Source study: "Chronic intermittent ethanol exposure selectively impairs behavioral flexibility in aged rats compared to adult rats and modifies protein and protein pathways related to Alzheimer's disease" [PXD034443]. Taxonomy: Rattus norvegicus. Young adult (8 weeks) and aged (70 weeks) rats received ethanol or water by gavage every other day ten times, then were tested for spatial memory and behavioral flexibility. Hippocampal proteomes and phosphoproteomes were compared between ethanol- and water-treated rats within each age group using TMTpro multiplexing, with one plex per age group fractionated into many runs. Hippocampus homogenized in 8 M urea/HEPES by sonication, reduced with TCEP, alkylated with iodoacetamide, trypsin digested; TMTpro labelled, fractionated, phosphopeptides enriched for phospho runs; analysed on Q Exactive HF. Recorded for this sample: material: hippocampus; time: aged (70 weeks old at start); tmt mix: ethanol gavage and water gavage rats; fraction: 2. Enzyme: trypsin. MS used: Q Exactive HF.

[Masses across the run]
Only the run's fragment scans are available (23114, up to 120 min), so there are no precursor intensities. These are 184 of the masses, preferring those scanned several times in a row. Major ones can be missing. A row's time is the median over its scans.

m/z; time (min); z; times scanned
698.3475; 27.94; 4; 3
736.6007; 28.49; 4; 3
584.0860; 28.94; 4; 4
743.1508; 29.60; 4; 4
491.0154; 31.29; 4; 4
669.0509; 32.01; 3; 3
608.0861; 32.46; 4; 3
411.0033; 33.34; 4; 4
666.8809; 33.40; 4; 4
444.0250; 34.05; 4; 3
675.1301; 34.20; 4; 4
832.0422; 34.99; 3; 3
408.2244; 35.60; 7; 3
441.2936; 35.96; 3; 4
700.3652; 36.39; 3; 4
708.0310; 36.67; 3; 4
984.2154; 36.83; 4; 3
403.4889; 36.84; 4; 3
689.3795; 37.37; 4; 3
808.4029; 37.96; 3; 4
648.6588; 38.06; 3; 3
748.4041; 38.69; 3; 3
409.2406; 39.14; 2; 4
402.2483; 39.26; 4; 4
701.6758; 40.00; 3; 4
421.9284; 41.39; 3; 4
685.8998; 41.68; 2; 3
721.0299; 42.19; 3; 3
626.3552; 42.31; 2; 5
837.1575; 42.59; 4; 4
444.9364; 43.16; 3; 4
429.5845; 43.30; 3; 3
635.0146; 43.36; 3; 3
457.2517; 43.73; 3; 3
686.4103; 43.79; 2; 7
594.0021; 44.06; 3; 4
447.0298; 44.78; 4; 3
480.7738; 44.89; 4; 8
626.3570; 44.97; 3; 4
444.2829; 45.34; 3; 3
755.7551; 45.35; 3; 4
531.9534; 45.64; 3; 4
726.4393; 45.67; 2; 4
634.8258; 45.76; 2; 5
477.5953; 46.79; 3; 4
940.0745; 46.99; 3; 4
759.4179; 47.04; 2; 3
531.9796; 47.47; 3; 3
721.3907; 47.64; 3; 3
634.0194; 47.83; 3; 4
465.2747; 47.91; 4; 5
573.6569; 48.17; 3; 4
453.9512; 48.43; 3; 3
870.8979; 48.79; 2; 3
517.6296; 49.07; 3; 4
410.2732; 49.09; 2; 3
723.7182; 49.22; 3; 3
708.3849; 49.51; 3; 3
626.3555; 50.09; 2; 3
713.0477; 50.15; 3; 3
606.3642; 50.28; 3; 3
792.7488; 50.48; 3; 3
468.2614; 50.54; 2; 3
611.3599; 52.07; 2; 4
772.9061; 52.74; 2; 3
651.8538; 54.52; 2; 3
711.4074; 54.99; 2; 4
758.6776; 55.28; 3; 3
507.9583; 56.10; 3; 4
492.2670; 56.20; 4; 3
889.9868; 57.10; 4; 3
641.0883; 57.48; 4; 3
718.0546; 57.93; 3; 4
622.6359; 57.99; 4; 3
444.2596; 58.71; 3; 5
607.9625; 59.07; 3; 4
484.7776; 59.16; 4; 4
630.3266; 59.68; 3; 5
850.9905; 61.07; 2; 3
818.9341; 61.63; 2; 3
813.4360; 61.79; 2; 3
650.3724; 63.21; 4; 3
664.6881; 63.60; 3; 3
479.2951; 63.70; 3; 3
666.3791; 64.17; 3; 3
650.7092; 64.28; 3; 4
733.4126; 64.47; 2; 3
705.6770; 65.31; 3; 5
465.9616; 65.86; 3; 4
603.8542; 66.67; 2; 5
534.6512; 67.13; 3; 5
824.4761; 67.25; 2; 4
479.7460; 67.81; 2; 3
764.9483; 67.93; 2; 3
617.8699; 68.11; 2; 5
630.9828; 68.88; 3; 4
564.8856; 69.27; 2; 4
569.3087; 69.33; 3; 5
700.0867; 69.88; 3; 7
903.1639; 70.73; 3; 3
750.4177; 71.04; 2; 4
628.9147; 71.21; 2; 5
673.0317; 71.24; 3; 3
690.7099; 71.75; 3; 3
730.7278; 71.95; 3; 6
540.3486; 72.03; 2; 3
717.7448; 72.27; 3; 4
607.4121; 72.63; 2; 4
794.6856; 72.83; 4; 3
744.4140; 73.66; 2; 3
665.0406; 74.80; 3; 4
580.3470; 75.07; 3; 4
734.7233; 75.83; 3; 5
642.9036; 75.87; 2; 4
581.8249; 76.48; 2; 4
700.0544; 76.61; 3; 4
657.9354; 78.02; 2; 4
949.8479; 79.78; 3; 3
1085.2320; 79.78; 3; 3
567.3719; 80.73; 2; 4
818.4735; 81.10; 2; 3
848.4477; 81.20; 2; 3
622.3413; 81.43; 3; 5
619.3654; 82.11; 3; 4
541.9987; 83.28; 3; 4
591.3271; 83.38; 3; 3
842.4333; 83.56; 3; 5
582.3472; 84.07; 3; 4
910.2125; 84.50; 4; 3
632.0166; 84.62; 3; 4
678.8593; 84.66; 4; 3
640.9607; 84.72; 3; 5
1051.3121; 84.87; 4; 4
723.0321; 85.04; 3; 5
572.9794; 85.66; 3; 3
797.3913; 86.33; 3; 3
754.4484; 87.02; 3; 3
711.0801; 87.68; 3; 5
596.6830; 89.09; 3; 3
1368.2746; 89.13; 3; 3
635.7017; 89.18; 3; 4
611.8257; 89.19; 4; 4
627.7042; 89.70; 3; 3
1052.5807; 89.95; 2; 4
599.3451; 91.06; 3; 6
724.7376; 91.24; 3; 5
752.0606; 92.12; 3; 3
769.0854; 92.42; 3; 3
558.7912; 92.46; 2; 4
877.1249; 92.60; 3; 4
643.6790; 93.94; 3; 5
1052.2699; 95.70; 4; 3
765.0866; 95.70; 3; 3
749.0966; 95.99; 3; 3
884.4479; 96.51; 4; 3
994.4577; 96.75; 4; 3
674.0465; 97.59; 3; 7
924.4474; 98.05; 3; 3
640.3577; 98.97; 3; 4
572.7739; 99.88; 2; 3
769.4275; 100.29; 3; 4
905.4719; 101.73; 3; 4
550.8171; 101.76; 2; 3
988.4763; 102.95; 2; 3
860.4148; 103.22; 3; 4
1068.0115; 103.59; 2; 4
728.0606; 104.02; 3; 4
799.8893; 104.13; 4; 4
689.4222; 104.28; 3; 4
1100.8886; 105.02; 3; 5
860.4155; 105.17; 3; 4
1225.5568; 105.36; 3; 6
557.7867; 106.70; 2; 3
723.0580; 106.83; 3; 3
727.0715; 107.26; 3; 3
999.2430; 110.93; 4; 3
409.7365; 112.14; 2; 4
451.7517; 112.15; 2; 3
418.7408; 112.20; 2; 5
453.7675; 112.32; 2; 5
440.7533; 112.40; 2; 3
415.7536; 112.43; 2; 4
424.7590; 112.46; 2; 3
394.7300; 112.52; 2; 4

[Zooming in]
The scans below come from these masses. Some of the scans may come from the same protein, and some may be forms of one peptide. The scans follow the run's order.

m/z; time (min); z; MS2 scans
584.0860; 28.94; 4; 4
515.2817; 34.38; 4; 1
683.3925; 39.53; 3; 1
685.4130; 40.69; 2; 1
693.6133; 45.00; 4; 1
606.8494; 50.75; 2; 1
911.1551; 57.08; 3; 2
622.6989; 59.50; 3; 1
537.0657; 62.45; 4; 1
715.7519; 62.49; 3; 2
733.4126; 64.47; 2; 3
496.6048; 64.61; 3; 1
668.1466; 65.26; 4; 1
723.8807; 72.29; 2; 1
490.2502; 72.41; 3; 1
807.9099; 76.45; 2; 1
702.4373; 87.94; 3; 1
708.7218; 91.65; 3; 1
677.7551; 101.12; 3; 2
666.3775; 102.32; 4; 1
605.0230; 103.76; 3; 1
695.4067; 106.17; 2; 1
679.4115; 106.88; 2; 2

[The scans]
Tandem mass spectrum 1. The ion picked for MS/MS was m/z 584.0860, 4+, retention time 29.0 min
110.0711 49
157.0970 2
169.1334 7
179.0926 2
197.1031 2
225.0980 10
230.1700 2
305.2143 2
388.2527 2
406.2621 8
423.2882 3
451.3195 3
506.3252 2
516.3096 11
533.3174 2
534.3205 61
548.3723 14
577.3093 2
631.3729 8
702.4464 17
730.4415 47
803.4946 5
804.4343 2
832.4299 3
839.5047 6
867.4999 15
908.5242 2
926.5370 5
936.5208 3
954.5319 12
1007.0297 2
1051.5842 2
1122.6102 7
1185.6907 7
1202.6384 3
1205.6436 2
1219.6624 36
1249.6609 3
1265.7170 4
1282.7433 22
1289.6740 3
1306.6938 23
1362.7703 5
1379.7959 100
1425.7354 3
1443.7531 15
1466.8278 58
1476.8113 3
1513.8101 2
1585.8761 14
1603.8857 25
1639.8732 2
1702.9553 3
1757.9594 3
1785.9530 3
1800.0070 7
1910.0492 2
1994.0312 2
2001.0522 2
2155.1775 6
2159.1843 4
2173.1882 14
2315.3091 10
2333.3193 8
Peptide: (tmtpro)-TQPVHSPPPREPSAPK(tmtpro) 99%
Annotation: y10 at 1379.80 | b2 at 534.32 | y11 at 1466.83 | imm(H) at 110.07 | b4 at 730.44 | y12 at 1603.89 | y9 at 1282.74 | a4 at 702.45 | b5 at 867.50 | y12-H2O at 1585.88 | y2 at 548.37 | b6 at 954.53 | b2-H2O at 516.31 | int HS at 225.10 | precursor at 2333.32 | b1 at 406.26 | b3 at 631.37 | y14 at 1800.01 | y8 at 1185.69 | a5 at 839.50 | y5 at 803.49 | y10-NH3 at 1362.77 | a6 at 926.54 | y9-NH3 at 1265.72 | y1 at 451.32 | b6-H2O at 936.52 | b14 at 1785.95 | a14 at 1757.96 | y13 at 1702.96 | a2 at 506.33 | b11-NH3 at 1513.81 | whole tag at 305.21 | b7 at 1051.58 | y15-H2O at 1910.05 | int HS-CO at 197.10 | int PPPRE at 577.31

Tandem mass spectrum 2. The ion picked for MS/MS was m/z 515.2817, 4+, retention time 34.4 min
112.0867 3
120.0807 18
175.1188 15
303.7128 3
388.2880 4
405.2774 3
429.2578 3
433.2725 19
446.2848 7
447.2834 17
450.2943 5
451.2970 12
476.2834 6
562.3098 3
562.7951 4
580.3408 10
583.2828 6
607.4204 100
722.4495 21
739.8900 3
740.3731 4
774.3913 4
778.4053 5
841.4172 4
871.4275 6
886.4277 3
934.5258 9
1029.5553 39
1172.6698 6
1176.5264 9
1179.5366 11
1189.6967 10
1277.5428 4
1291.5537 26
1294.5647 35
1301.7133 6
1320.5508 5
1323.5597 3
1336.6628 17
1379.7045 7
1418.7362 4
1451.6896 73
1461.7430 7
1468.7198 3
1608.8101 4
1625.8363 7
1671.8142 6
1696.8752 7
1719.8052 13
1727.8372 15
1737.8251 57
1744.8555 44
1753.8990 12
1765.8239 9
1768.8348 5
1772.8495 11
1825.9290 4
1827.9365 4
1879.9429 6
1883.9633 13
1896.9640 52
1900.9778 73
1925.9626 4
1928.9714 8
Peptide: (tmtpro)-GAFC(cam)EVRPDDK(tmtpro)R 99%
Annotation: y2 at 607.42 | b10 at 1451.69 | precursor++ at 1029.56 | y3 at 722.45 | b2 at 433.27 | imm(F) at 120.08 | b9 at 1336.66 | y1 at 175.12 | b3 at 580.34 | y7 at 1189.70 | y5 at 934.53 | y11 at 1696.88 | y10 at 1625.84 | y9-NH3 at 1461.74 | y7-NH3 at 1172.67 | y8-NH3 at 1301.71 | b4 at 740.37 | y10-NH3 at 1608.81 | b7++ at 562.80 | y9++ at 739.89 | a2 at 405.28 | imm(R-NH3) at 112.09

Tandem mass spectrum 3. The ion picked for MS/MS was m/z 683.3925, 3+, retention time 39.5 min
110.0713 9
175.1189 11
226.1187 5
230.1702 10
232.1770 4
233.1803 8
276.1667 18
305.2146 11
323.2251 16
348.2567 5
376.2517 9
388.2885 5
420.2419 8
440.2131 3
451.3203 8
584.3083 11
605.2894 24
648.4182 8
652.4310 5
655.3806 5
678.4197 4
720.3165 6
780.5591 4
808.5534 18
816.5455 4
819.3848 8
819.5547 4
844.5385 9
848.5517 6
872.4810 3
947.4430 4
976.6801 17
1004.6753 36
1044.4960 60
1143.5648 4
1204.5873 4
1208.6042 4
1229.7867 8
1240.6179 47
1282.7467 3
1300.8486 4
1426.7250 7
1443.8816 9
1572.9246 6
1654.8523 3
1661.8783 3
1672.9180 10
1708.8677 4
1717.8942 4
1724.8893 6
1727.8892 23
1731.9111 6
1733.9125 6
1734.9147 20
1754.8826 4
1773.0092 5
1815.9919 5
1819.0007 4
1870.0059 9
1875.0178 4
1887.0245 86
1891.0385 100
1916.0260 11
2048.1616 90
Peptide: (tmtpro)-AK(tmtpro)PVPQVDEAETR 99%
Annotation: precursor at 2048.16 | y9 at 1044.50 | y11 at 1240.62 | b4 at 1004.68 | y5 at 605.29 | y2 at 276.17 | b2 at 808.55 | a4 at 976.68 | y1 at 175.12 | whole tag at 305.21 | y12 at 1672.92 | b1 at 376.25 | b8 at 1443.88 | b6 at 1229.79 | y7 at 819.38 | b9 at 1572.92 | y6 at 720.32 | b11 at 1773.01 | a1 at 348.26 | a2 at 780.56 | y8 at 947.44 | y10 at 1143.56 | int PQVD at 440.21

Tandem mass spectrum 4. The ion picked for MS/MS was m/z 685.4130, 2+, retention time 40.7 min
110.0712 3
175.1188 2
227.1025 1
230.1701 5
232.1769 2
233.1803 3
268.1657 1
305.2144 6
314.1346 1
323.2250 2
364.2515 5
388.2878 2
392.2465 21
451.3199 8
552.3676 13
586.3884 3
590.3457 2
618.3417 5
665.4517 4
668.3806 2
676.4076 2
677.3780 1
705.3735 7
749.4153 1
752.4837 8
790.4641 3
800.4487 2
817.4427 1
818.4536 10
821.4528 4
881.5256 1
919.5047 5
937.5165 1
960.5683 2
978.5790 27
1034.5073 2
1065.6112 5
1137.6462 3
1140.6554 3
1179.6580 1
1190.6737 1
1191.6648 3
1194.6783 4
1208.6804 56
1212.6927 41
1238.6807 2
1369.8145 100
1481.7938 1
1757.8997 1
Peptide: (tmtpro)-SPESITK(tmtpro) 99%
Annotation: precursor at 1369.81 | y6 at 978.58 | b1 at 392.25 | y2 at 552.37 | b5 at 818.45 | y1 at 451.32 | y4 at 752.48 | b4 at 705.37 | whole tag at 305.21 | b6 at 919.50 | b3 at 618.34 | a1 at 364.25 | y3 at 665.45 | a5 at 790.46 | precursor-H2O++ at 676.41 | b5-H2O at 800.45 | a3 at 590.35 | y6-H2O at 960.57 | y5 at 881.53 | a4 at 677.38 | int PES at 314.13

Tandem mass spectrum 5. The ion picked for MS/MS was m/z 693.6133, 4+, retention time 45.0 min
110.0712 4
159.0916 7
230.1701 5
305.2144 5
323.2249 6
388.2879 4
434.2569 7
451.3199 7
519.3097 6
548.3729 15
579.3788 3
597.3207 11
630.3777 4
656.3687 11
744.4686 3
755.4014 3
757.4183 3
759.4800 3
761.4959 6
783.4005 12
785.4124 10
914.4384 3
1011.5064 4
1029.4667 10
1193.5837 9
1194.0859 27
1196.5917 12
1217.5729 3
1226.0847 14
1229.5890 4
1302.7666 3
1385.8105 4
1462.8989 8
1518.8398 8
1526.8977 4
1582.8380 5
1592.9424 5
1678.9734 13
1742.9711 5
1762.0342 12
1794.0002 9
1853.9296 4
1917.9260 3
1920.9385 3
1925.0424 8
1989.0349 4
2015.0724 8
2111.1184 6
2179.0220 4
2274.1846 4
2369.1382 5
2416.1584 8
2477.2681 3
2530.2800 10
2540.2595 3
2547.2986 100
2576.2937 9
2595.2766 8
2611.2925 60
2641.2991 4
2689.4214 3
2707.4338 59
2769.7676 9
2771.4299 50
Peptide: (tmtpro)-EYWMDSEGEM(ox)K(tmtpro)PGRK(tmtpro) 90%
Annotation: precursor at 2771.43 | y10-CH4SO at 1678.97 | b3 at 783.40 | b2 at 597.32 | b5 at 1029.47 | y11-CH4SO at 1794.00 | y12-CH4SO at 1925.04 | y8-CH4SO at 1462.90 | y1 at 451.32 | b1 at 434.26 | imm(W) at 159.09 | y13-CH4SO at 2111.12 | y4 at 761.50 | y10 at 1742.97 | whole tag at 305.21 | y8 at 1526.90 | y14-CH4SO at 2274.18 | y12 at 1989.03 | b4 at 914.44 | y4-NH3 at 744.47 | a3 at 755.40

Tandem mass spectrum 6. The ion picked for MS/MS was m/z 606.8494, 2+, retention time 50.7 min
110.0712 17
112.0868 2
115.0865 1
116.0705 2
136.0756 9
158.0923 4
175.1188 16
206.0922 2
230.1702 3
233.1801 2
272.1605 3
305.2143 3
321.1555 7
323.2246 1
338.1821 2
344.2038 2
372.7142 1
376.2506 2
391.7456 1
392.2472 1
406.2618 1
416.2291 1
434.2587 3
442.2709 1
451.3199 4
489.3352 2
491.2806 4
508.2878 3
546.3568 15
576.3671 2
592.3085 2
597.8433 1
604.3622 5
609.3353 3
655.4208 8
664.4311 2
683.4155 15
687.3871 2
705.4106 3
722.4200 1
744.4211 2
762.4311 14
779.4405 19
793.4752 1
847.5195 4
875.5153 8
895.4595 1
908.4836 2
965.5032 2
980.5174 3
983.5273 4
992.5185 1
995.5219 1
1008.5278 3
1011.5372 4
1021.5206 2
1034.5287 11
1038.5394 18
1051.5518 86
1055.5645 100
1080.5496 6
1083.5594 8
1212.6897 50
Peptide: (tmtpro)-EGITGLYR 90%; alternatively (tmtpro)-EGLTGLYR 10%
Mass alone cannot separate the I and L versions.
Annotation, taking the likeliest candidate: precursor at 1212.69 | y7 at 779.44 | y1 at 175.12 | b5 at 762.43 | imm(Y) at 136.08 | b6 at 875.52 | y2-NH3 at 321.16 | b3 at 604.36 | y1-NH3 at 158.09 | b2 at 491.28 | a6 at 847.52 | b1 at 434.26 | y4 at 508.29 | whole tag at 305.21 | b4 at 705.41 | int GIT at 272.16 | y5 at 609.34 | a3 at 576.37 | y2 at 338.18 | b5-H2O at 744.42 | y5-NH3 at 592.31 | imm(R-NH3) at 112.09 | precursor-H2O++ at 597.84 | y6 at 722.42 | a1 at 406.26
Further peaks fit a co-eluting peptide: (tmtpro)-AIGHVIEEGGVK(tmtpro), charge 3, m/z 606.36; its peaks: y1 at 451.32 | b2 at 489.34 | b3 at 546.36 | y4 at 664.43 | b4 at 683.42 | y5 at 793.48

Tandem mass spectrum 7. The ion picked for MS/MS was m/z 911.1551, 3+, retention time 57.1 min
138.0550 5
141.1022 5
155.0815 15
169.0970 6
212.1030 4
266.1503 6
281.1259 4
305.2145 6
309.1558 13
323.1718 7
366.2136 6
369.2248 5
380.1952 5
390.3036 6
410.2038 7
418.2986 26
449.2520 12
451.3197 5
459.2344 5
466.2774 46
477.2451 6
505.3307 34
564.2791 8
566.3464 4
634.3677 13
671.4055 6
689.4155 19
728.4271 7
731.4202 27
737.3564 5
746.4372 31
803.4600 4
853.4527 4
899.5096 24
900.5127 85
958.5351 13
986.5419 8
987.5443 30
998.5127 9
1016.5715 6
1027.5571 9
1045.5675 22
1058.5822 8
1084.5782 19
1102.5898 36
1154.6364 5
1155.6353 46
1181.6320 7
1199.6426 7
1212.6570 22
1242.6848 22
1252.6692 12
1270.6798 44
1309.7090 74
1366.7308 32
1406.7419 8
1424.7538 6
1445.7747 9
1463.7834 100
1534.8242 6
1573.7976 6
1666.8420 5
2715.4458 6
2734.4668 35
Peptide: (tmtpro)-ISPSGPGGSGPAPGPGPASPAPPAPPPR 90%
Annotation: b7 at 900.51 | y4 at 466.28 | b2 at 505.33 | b13 at 1366.73 | b5 at 746.44 | y7 at 731.42 | b1 at 418.30 | y9 at 899.51 | b4 at 689.42 | int PGPG at 309.16 | y6 at 634.37 | y4-NH3 at 449.25 | y10 at 986.54 | b5-H2O at 728.43 | int GPAP at 323.17 | int PGPAS at 410.20 | b4-H2O at 671.41 | int PAPGPG at 477.25 | whole tag at 305.21 | int PAP at 266.15 | a1 at 390.30 | y7++ at 366.21 | y3 at 369.22 | y12 at 1154.64 | int GPG at 212.10

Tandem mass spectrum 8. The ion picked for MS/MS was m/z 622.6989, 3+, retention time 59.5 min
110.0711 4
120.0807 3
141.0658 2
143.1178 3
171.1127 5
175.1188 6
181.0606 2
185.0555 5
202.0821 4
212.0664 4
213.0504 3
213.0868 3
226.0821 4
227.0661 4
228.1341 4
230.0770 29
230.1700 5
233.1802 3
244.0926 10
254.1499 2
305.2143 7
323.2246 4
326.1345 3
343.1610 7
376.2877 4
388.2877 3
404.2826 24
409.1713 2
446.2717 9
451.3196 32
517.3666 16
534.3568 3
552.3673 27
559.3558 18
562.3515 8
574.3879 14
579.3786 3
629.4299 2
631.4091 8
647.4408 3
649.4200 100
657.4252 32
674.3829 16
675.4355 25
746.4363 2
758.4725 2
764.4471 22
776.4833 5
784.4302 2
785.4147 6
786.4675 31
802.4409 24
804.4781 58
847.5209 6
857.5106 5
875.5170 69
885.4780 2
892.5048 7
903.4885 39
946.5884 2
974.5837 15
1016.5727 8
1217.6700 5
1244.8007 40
Peptide: (tmtpro)-VLGTEAVQDPTK(tmtpro) 99%
Annotation: y3 at 649.42 | b6 at 875.52 | b5 at 804.48 | y1 at 451.32 | b4-H2O at 657.43 | b5-H2O at 786.47 | y2 at 552.37 | b4 at 675.44 | b1 at 404.28 | y4 at 764.45 | b2 at 517.37 | b7 at 974.58 | b3 at 574.39 | int QD at 244.09 | y3-H2O at 631.41 | int VQD at 343.16 | whole tag at 305.21 | y5 at 892.50 | a6 at 847.52 | b6-H2O at 857.51 | a5 at 776.48 | b9 at 1217.67 | int LG at 171.11 | a1 at 376.29 | int VQ at 228.13 | int LG-CO at 143.12 | y2-H2O at 534.36 | int DP at 213.09 | a4 at 647.44 | y4-H2O at 746.44 | a7 at 946.59

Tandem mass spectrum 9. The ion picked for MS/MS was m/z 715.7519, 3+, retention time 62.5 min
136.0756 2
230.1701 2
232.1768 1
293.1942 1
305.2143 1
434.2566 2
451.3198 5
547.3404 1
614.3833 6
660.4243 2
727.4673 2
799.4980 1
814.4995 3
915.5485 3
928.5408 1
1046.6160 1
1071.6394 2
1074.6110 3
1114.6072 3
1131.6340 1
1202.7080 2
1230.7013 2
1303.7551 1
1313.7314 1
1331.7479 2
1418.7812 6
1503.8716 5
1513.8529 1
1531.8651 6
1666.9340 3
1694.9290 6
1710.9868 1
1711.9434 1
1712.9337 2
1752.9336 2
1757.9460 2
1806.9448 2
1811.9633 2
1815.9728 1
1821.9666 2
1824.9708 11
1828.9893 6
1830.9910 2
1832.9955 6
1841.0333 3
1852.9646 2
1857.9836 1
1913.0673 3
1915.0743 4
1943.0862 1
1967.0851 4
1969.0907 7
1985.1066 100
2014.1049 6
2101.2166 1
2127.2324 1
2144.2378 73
Peptide: (tmtpro)-ELIREEGVTSLYK(tmtpro) 99%
Annotation: b11 at 1531.87 | b12 at 1694.93 | y2 at 614.38 | b10 at 1418.78 | y1 at 451.32 | a11 at 1503.87 | b6 at 1074.61 | a12 at 1666.93 | b7-NH3 at 1114.61 | y5 at 915.55 | y4 at 814.50 | b9 at 1331.75 | b8 at 1230.70 | a8 at 1202.71 | y3 at 727.47 | y7 at 1071.64 | imm(Y) at 136.08 | b1 at 434.26 | b3 at 660.42 | whole tag at 305.21 | b5-NH3 at 928.54 | b2 at 547.34 | b11-H2O at 1513.85 | a6 at 1046.62 | a9 at 1303.76 | b7 at 1131.63 | b9-H2O at 1313.73 | b4-NH3 at 799.50

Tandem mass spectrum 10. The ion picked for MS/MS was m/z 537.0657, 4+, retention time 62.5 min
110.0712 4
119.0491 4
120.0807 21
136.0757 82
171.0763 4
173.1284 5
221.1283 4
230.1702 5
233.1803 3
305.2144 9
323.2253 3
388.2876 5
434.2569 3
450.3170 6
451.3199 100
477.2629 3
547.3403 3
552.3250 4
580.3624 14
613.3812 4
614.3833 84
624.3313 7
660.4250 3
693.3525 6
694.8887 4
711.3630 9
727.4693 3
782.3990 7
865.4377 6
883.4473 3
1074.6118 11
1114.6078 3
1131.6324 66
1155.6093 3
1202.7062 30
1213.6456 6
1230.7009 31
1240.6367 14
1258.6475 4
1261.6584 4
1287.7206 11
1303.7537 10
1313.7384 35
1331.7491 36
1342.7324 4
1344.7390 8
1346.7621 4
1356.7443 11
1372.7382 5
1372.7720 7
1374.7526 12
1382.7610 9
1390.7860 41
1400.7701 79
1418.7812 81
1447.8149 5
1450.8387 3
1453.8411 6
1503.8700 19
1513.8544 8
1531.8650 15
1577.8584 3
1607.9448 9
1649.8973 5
The same neutral mass as scan 9, in a different charge state and at about the same time. Shared peaks include that scan's b7, b8, b9, b10, b11, y1, y2 and y3.
Peptide: (tmtpro)-ELIREEGVTSLYK(tmtpro) 99%
Annotation: y1 at 451.32 | y2 at 614.38 | imm(Y) at 136.08 | b10 at 1418.78 | b10-H2O at 1400.77 | b7 at 1131.63 | a10 at 1390.79 | b9 at 1331.75 | b9-H2O at 1313.74 | b8 at 1230.70 | a8 at 1202.71 | a11 at 1503.87 | b11 at 1531.87 | b6 at 1074.61 | a9 at 1303.75 | whole tag at 305.21 | b11-H2O at 1513.85 | b1 at 434.26 | b2 at 547.34 | b3 at 660.43 | b7-NH3 at 1114.61 | y3 at 727.47

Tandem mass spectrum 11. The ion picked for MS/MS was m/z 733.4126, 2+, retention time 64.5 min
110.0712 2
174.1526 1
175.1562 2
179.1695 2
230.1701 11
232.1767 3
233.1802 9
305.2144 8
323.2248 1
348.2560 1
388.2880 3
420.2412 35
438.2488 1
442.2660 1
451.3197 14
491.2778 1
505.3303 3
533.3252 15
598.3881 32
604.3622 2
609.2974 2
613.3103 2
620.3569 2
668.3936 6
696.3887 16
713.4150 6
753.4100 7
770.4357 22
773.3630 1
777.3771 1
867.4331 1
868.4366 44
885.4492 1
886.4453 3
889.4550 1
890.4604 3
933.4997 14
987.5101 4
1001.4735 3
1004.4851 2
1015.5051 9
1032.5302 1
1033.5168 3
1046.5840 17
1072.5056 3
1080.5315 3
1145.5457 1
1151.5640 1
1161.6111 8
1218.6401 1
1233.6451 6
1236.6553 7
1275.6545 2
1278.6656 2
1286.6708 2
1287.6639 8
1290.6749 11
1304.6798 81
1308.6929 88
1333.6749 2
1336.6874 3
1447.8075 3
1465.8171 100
Peptide: (tmtpro)-DLYGDFK(tmtpro) 99%
Annotation: precursor at 1465.82 | b5 at 868.44 | b1 at 420.24 | y2 at 598.39 | y4 at 770.44 | y6 at 1046.58 | b3 at 696.39 | b2 at 533.33 | y5 at 933.50 | y1 at 451.32 | b6 at 1015.51 | whole tag at 305.21 | b4 at 753.41 | a3 at 668.39 | y3 at 713.42 | a6 at 987.51 | a2 at 505.33

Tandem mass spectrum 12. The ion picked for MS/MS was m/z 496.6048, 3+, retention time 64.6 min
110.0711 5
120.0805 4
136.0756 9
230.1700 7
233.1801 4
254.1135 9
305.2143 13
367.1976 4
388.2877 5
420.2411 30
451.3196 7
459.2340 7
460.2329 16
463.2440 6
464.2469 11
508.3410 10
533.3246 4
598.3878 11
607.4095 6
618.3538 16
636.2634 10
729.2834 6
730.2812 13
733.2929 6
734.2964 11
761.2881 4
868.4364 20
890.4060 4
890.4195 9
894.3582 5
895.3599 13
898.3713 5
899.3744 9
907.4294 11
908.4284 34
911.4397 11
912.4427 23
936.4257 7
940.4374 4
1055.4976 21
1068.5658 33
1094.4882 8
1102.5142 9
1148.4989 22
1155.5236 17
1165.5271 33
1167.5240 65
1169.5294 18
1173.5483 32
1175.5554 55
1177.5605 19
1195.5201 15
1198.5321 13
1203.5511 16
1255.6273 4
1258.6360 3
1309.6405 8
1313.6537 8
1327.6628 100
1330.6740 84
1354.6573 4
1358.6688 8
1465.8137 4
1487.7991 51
Peptide: (tmtpro)-DLYGDFK(tmtpro) with a sodium ion in place of a proton (+21.982 Da) (unlocalised) 40%
Annotation: precursor at 1487.80 | y6 at 1068.57 | b1 at 420.24 | whole tag at 305.21 | y2 at 598.39 | b5 at 890.42 | imm(Y) at 136.08 | y1 at 451.32 | imm(F) at 120.08 | b2 at 533.32

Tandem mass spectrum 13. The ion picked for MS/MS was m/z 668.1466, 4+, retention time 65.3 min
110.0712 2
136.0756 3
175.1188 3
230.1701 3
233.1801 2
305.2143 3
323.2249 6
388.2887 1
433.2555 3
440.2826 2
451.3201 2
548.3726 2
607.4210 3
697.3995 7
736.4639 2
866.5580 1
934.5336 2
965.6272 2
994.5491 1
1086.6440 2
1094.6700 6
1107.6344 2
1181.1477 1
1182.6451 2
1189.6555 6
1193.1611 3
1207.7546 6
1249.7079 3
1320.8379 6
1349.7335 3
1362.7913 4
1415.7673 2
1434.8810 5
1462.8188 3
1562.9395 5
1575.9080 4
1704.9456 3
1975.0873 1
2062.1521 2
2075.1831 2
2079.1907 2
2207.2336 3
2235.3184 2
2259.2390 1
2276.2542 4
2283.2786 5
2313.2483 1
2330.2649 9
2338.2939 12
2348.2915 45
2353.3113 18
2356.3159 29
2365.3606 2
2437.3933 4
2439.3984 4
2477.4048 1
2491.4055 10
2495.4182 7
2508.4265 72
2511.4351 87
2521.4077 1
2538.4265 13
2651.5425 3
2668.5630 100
Peptide: (tmtpro)-EK(tmtpro)VELLNQLEEEK(tmtpro)R 90%
Annotation: b6 at 1320.84 | b5 at 1207.75 | b4 at 1094.67 | b7 at 1434.88 | b8 at 1562.94 | y10 at 1575.91 | y8 at 1349.73 | y4++ at 433.26 | y9 at 1462.82 | y2 at 607.42 | y11 at 1704.95 | y1 at 175.12 | whole tag at 305.21 | y6 at 1107.63 | b3 at 965.63 | y3 at 736.46 | y5 at 994.55 | b2 at 866.56

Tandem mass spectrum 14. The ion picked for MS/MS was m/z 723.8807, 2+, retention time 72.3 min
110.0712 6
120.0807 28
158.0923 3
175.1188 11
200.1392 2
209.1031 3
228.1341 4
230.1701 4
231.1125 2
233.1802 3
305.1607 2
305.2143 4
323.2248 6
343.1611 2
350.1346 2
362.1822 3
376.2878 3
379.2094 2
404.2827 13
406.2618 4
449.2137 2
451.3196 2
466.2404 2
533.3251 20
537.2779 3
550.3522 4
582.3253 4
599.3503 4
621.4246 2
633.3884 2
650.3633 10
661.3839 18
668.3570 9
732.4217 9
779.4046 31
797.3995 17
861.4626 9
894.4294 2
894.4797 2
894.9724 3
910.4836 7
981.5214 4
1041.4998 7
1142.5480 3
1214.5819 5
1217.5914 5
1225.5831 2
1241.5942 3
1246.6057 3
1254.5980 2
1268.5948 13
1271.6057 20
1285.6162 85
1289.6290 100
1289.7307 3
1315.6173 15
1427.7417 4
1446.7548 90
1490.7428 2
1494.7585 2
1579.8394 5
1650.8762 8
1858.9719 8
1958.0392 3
Peptide: (tmtpro)-TFDEIASGFR 99%
Annotation: precursor at 1446.75 | y7 at 779.40 | imm(F) at 120.08 | b4 at 797.40 | y1 at 175.12 | y6 at 650.36 | b3 at 668.36 | b5 at 910.48 | y9 at 1041.50 | whole tag at 305.21 | b6 at 981.52 | b1 at 406.26 | y1-NH3 at 158.09 | y5 at 537.28 | y3-NH3 at 362.18 | y8 at 894.43 | y2-NH3 at 305.16 | y4-NH3 at 449.21 | y4 at 466.24 | y3 at 379.21

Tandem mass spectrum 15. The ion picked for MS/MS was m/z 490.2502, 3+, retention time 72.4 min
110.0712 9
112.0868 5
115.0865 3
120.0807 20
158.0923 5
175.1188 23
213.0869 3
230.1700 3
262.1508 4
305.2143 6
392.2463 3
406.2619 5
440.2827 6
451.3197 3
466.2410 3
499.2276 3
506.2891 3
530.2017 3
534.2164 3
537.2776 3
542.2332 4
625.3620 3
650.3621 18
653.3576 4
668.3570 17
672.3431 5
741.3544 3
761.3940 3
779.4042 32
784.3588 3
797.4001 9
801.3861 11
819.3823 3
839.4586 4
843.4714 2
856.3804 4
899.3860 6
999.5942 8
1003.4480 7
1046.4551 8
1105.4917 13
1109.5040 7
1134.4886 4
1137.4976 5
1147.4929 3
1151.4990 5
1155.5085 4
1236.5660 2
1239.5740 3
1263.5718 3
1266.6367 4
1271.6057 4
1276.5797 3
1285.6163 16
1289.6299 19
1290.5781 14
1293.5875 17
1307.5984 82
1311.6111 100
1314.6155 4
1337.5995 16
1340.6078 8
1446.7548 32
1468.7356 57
Relative to scan 14, this peptide measures about 21.98 Da heavier. The peaks in common include that scan's b1, b3, y1, y4, y5 and y6. Shifted by that mass: that scan's b4 to 819.38, y7 to 801.39.
Peptide: (tmtpro)-TFDEIASGFR and a sodium ion in place of a proton (+21.982 Da), position not fixed by the fragments 90%
Annotation: precursor at 1468.74 | y1 at 175.12 | imm(F) at 120.08 | y6 at 650.36 | b3 at 668.36 | y7 at 801.39 | y9-NH3 at 1046.46 | whole tag at 305.21 | y8-NH3 at 899.39 | y1-NH3 at 158.09 | b1 at 406.26 | imm(R-NH3) at 112.09 | y5 at 537.28 | y7-NH3 at 784.36 | b4 at 819.38 | y4 at 466.24

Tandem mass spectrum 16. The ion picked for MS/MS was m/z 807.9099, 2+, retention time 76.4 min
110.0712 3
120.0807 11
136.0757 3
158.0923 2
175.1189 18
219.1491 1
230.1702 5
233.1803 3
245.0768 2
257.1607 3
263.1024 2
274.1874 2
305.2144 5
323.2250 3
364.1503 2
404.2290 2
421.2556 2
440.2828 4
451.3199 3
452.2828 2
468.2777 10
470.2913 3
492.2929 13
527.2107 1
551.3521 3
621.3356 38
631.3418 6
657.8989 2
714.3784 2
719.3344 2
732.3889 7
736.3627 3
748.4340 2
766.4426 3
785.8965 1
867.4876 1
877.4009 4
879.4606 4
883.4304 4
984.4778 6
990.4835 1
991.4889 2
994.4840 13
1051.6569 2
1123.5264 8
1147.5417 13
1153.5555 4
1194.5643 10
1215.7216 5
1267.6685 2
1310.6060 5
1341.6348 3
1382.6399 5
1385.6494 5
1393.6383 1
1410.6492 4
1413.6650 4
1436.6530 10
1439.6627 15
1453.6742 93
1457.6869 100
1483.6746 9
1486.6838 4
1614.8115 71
Peptide: (tmtpro)-YYTFDEAFVR 99%
Annotation: precursor at 1614.81 | y5 at 621.34 | y1 at 175.12 | y4 at 492.29 | y9 at 1147.54 | b5 at 994.48 | imm(F) at 120.08 | b1 at 468.28 | b7 at 1194.56 | b6 at 1123.53 | b3 at 732.39 | b2 at 631.34 | y8 at 984.48 | whole tag at 305.21 | a1 at 440.28 | b4 at 879.46 | y7 at 883.43 | imm(Y) at 136.08 | b8 at 1341.63 | y2-NH3 at 257.16 | y6 at 736.36 | y3-NH3 at 404.23 | y1-NH3 at 158.09 | b3-H2O at 714.38 | y2 at 274.19 | int TFD at 364.15 | y3 at 421.26 | y6-NH3 at 719.33 | int YTFD at 527.21

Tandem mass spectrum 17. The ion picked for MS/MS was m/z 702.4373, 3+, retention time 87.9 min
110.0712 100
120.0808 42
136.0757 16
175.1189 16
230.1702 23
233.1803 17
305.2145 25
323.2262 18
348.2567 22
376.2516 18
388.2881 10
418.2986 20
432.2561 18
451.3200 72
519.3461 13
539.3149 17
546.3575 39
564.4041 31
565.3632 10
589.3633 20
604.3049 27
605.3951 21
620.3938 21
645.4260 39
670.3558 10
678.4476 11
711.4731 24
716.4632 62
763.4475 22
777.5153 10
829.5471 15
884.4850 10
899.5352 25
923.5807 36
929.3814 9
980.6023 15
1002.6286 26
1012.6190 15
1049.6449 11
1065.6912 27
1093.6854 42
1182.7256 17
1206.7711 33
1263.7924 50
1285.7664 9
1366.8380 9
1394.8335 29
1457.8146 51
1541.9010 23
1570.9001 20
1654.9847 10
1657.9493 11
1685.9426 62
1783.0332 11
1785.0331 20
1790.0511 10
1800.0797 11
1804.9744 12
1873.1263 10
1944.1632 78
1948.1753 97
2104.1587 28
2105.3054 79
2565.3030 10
Peptide: (tmtpro)-K(tmtpro)ADGLLGMFLK(tmtpro) 95%; alternatively (tmtpro)-AK(tmtpro)DGLLGMFLK(tmtpro) 5%
The peaks leave doubt about the order of one residue pair.
Annotation, taking the likeliest candidate: precursor at 2105.31 | y1 at 451.32 | b7 at 1263.79 | b5 at 1093.69 | imm(F) at 120.08 | b3 at 923.58 | b6 at 1206.77 | y2 at 564.40 | b8 at 1394.83 | a5 at 1065.69 | y5 at 899.54 | whole tag at 305.21 | y3 at 711.47 | b9 at 1541.90 | y8 at 1182.73 | y6 at 1012.62 | b4 at 980.60 | b10 at 1654.98 | a8 at 1366.84

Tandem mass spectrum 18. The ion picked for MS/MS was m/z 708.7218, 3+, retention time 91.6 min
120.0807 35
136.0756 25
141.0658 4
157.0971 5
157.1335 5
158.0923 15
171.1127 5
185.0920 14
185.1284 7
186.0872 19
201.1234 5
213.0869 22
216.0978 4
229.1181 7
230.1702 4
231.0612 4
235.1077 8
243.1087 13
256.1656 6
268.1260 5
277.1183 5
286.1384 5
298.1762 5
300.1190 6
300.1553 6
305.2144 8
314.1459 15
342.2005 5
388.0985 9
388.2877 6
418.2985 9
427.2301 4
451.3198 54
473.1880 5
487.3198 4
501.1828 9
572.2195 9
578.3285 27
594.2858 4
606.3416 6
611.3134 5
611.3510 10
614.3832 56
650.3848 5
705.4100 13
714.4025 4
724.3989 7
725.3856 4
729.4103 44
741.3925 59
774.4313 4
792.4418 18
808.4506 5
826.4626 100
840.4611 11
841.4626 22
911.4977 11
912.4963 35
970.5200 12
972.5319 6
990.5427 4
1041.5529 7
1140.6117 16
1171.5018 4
Peptide: NAGALTTLLDLGASPDYK(tmtpro) 99%
Annotation: y4 at 826.46 | y2 at 614.38 | y1 at 451.32 | y3 at 729.41 | imm(Y) at 136.08 | int PD at 213.09 | b2 at 186.09 | b4 at 314.15 | a2 at 158.09 | int SP at 185.09 | b3 at 243.11 | b10 at 970.52 | y13-H2O++ at 840.46 | whole tag at 305.21 | y7 at 1041.55 | int LD at 229.12 | int AL at 185.13 | b8-H2O at 724.40 | int SPD at 300.12 | int LG at 171.11 | int AL-CO at 157.13 | int SP-CO at 157.10 | int LD-CO at 201.12 | b7-H2O at 611.31 | int DLG at 286.14 | y4-H2O at 808.45 | int LLD at 342.20 | int GAS at 216.10 | b5 at 427.23 | b8-NH3 at 725.39

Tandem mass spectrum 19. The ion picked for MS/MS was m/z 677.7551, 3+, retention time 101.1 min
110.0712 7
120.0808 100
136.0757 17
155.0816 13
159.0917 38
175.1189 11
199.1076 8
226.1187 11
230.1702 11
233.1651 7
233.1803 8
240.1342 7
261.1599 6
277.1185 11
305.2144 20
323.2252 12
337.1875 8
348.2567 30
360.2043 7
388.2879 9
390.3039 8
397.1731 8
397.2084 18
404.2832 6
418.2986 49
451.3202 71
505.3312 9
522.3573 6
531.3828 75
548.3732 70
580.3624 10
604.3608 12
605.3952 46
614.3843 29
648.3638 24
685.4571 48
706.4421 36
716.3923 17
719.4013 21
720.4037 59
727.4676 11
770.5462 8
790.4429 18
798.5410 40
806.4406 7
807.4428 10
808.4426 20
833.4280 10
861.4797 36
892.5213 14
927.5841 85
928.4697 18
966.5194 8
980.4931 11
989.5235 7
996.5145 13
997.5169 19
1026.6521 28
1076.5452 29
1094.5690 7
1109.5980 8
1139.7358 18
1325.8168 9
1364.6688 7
Peptide: (tmtpro)-LLPGIEVLWTGPK(tmtpro) 99%
Annotation: b6 at 927.58 | b2 at 531.38 | y1 at 451.32 | y2 at 548.37 | b1 at 418.30 | b4 at 685.46 | y3 at 605.40 | b5 at 798.54 | imm(W) at 159.09 | y4 at 706.44 | b7 at 1026.65 | whole tag at 305.21 | int PGIE at 397.21 | b8 at 1139.74 | y5 at 892.52 | int PG at 155.08 | b9 at 1325.82 | a5 at 770.55 | a1 at 390.30

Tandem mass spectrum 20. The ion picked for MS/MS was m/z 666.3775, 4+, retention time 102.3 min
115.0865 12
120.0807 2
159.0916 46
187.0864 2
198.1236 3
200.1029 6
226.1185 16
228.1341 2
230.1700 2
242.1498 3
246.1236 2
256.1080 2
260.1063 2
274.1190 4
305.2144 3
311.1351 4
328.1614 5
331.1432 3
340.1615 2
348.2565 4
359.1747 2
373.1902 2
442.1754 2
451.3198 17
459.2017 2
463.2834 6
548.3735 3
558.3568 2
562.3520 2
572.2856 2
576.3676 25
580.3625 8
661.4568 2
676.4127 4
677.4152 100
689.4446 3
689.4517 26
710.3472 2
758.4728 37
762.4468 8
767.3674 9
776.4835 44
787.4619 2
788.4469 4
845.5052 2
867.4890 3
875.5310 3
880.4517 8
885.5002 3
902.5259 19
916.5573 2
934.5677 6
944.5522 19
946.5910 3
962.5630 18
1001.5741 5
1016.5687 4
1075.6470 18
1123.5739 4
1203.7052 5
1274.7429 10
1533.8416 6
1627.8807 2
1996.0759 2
Peptide: (tmtpro)-GTLLSWLQAQMLNPQPEK(tmtpro) 99%
Annotation: y3 at 677.42 | imm(W) at 159.09 | b5 at 776.48 | b5-H2O at 758.47 | b4 at 689.45 | b3 at 576.37 | b6-H2O at 944.55 | y5 at 902.53 | b6 at 962.56 | b7 at 1075.65 | y1 at 451.32 | int PQ at 226.12 | b9 at 1274.74 | y2 at 580.36 | a6 at 934.57 | int QA at 200.10 | b2 at 463.28 | b11 at 1533.84 | int QAQ at 328.16 | b8 at 1203.71 | int SW at 274.12 | y4-NH3 at 788.45 | y6 at 1016.57 | int PQ-CO at 198.12 | int LQ at 242.15 | int AQM at 331.14 | whole tag at 305.21 | y5-NH3 at 885.50 | a3 at 548.37 | int MLN at 359.17 | b3-H2O at 558.36 | int QM at 260.11 | int NPQ at 340.16 | a4 at 661.46 | int SW-CO at 246.12 | int QML at 373.19 | y2-H2O at 562.35 | int LN at 228.13 | y4-H2O at 787.46 | int SW-H2O at 256.11 | int QAQM at 459.20

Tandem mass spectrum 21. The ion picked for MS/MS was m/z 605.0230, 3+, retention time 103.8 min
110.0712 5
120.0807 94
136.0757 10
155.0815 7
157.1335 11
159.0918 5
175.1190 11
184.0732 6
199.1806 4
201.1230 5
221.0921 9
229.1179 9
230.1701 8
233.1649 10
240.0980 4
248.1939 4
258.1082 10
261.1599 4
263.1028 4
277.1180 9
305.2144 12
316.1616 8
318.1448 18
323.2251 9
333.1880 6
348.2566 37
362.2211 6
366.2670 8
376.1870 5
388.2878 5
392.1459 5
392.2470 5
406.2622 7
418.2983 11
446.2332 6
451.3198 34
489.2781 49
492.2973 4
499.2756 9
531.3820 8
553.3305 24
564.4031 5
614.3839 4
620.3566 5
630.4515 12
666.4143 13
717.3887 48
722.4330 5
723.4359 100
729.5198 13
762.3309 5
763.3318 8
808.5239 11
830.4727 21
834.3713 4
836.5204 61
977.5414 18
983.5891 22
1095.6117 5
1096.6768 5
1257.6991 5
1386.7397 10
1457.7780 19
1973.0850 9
Peptide: (tmtpro)-TFIGIFLIDGVTGR 99%
Annotation: b4 at 723.44 | imm(F) at 120.08 | b5 at 836.52 | y5 at 489.28 | y7 at 717.39 | b2 at 553.33 | b6 at 983.59 | y8 at 830.47 | y9 at 977.54 | b3 at 666.41 | whole tag at 305.21 | a5 at 808.52 | y1 at 175.12 | int FI-CO at 233.16 | int ID at 229.12 | y3-NH3 at 316.16 | b1 at 406.26 | y3 at 333.19 | int VT at 201.12 | b7 at 1096.68 | int FI at 261.16

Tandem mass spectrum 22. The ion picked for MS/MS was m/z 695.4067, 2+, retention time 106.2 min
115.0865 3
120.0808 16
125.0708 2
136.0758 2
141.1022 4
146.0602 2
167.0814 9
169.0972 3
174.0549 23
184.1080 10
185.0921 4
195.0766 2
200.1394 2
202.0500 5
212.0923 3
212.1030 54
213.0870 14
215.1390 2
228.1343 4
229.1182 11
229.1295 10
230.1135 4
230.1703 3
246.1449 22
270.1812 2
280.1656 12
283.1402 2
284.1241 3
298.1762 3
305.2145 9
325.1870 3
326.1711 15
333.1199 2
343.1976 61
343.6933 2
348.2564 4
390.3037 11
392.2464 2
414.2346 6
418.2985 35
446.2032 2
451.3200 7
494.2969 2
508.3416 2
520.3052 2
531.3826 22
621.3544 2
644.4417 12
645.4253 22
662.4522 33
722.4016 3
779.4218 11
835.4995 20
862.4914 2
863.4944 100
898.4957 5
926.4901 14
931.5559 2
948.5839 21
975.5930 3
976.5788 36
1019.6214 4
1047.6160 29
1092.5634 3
Peptide: (tmtpro)-ILNW(diox)IAPNL 90%
Annotation: b4 at 863.49 | y3 at 343.20 | int PN at 212.10 | b5 at 976.58 | b1 at 418.30 | b6 at 1047.62 | y2 at 246.14 | b3 at 645.43 | b2 at 531.38 | a5 at 948.58 | a4 at 835.50 | y3-NH3 at 326.17 | a1 at 390.30 | y2-NH3 at 229.12 | int PN-CO at 184.11 | whole tag at 305.21 | y4 at 414.23 | a6 at 1019.62 | y2-H2O at 228.13 | int AP-CO at 141.10 | y3-H2O at 325.19 | int AP at 169.10 | int NW(diox) at 333.12 | int LNW(diox) at 446.20 | int APN at 283.14

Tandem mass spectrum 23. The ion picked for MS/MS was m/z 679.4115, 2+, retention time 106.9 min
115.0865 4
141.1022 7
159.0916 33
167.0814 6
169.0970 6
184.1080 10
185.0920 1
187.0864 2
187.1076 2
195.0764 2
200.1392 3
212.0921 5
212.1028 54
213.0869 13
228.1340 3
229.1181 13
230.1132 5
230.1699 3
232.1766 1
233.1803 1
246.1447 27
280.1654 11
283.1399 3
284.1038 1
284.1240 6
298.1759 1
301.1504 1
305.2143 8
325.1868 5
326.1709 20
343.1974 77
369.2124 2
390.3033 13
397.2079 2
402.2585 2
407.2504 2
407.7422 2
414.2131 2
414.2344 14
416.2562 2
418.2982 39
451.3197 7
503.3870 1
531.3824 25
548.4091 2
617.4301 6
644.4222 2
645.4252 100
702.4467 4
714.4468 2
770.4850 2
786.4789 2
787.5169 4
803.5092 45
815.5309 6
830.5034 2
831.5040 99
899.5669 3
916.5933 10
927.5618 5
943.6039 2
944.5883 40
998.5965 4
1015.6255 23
Against scan 22, this peptide measures about 31.99 Da lighter. The peaks in common include scan 22's b1, b2, b3, y2, y3 and y4. Shifted by that mass: that scan's b4 to 831.50, b5 to 944.59, b6 to 1015.63.
Peptide: (tmtpro)-ILNWIAPNL 99%
Annotation: b3 at 645.43 | b4 at 831.50 | y3 at 343.20 | int PN at 212.10 | a4 at 803.51 | b5 at 944.59 | b1 at 418.30 | imm(W) at 159.09 | y2 at 246.14 | b2 at 531.38 | b6 at 1015.63 | y3-NH3 at 326.17 | y4 at 414.23 | y2-NH3 at 229.12 | a1 at 390.30 | int PN-CO at 184.11 | a5 at 916.59 | whole tag at 305.21 | int AP-CO at 141.10 | int AP at 169.10 | a3 at 617.43 | b5-NH3 at 927.56 | y3-H2O at 325.19 | b6-NH3 at 998.60 | y2-H2O at 228.13 | int APN at 283.14 | y4-NH3 at 397.21 | int LNW at 414.21 | a2 at 503.39

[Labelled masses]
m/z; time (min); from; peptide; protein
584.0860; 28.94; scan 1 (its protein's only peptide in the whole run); (tmtpro)-TQPVHSPPPREPSAPK(tmtpro); Ncam1 (rests on one peptide)
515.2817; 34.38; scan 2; (tmtpro)-GAFC(cam)EVRPDDK(tmtpro)R; Oga
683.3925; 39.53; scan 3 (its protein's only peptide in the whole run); (tmtpro)-AK(tmtpro)PVPQVDEAETR; Utp3 (rests on one peptide)
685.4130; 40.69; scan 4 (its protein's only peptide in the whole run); (tmtpro)-SPESITK(tmtpro); F3 (rests on one peptide)
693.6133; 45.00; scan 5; (tmtpro)-EYWMDSEGEM(ox)K(tmtpro)PGRK(tmtpro); Sub1
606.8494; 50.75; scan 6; (tmtpro)-EGITGLYR; Slc25a20
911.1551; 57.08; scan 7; (tmtpro)-ISPSGPGGSGPAPGPGPASPAPPAPPPR; Shank3
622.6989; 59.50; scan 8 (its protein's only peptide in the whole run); (tmtpro)-VLGTEAVQDPTK(tmtpro); Prpf3 (rests on one peptide)
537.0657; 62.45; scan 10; (tmtpro)-ELIREEGVTSLYK(tmtpro); Slc25a20
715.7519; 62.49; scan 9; (tmtpro)-ELIREEGVTSLYK(tmtpro); Slc25a20
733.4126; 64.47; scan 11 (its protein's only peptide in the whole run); (tmtpro)-DLYGDFK(tmtpro); Gpm6a (rests on one peptide)
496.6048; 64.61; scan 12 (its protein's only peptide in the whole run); (tmtpro)-DLYGDFK(tmtpro) plus a sodium ion in place of a proton (+21.982 Da), site not determined (only a guess); Gpm6a, if the peptide is right (rests on one peptide)
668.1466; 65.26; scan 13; (tmtpro)-EK(tmtpro)VELLNQLEEEK(tmtpro)R; Clip1
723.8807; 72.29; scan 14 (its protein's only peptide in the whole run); (tmtpro)-TFDEIASGFR; Slc2a1 (rests on one peptide)
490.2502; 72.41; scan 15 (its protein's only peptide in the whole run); (tmtpro)-TFDEIASGFR, carrying a sodium ion in place of a proton (+21.982 Da) at an undetermined site; Slc2a1 (rests on one peptide)
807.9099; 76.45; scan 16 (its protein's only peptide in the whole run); (tmtpro)-YYTFDEAFVR; Fibp (rests on one peptide)
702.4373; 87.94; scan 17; (tmtpro)-K(tmtpro)ADGLLGMFLK(tmtpro); a variant or close relative of Emc1
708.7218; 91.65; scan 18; NAGALTTLLDLGASPDYK(tmtpro); Shank3
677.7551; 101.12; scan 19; (tmtpro)-LLPGIEVLWTGPK(tmtpro); Oga
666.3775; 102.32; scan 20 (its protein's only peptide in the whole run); (tmtpro)-GTLLSWLQAQMLNPQPEK(tmtpro); Xpot (rests on one peptide)
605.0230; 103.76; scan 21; (tmtpro)-TFIGIFLIDGVTGR; Emc1
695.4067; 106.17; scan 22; (tmtpro)-ILNW(diox)IAPNL; Slc25a20
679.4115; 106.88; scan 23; (tmtpro)-ILNWIAPNL; Slc25a20

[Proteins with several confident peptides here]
- Scans 2 and 19: 2 peptides of Protein O-GlcNAcase (Oga, Q8VIJ5). These scans cover residues 241-253 and 875-886 of its 916 residues.
- Scans 6, 9, 10, 22 and 23: 3 peptides of Mitochondrial carnitine/acylcarnitine carrier protein (Slc25a20, A6I375). These scans cover residues 66-73, 255-267 and 293-301 of its 301 residues.
- Scans 7 and 18: 2 peptides of SH3 and multiple ankyrin repeat domains protein 3 (Shank3, Q9JLU4). These scans cover residues 195-212 and 433-460 of its 1740 residues.
- Scans 17 and 21: 2 peptides of ER membrane protein complex subunit 1 (Emc1, A0A8I5ZYA8) or of its close relatives.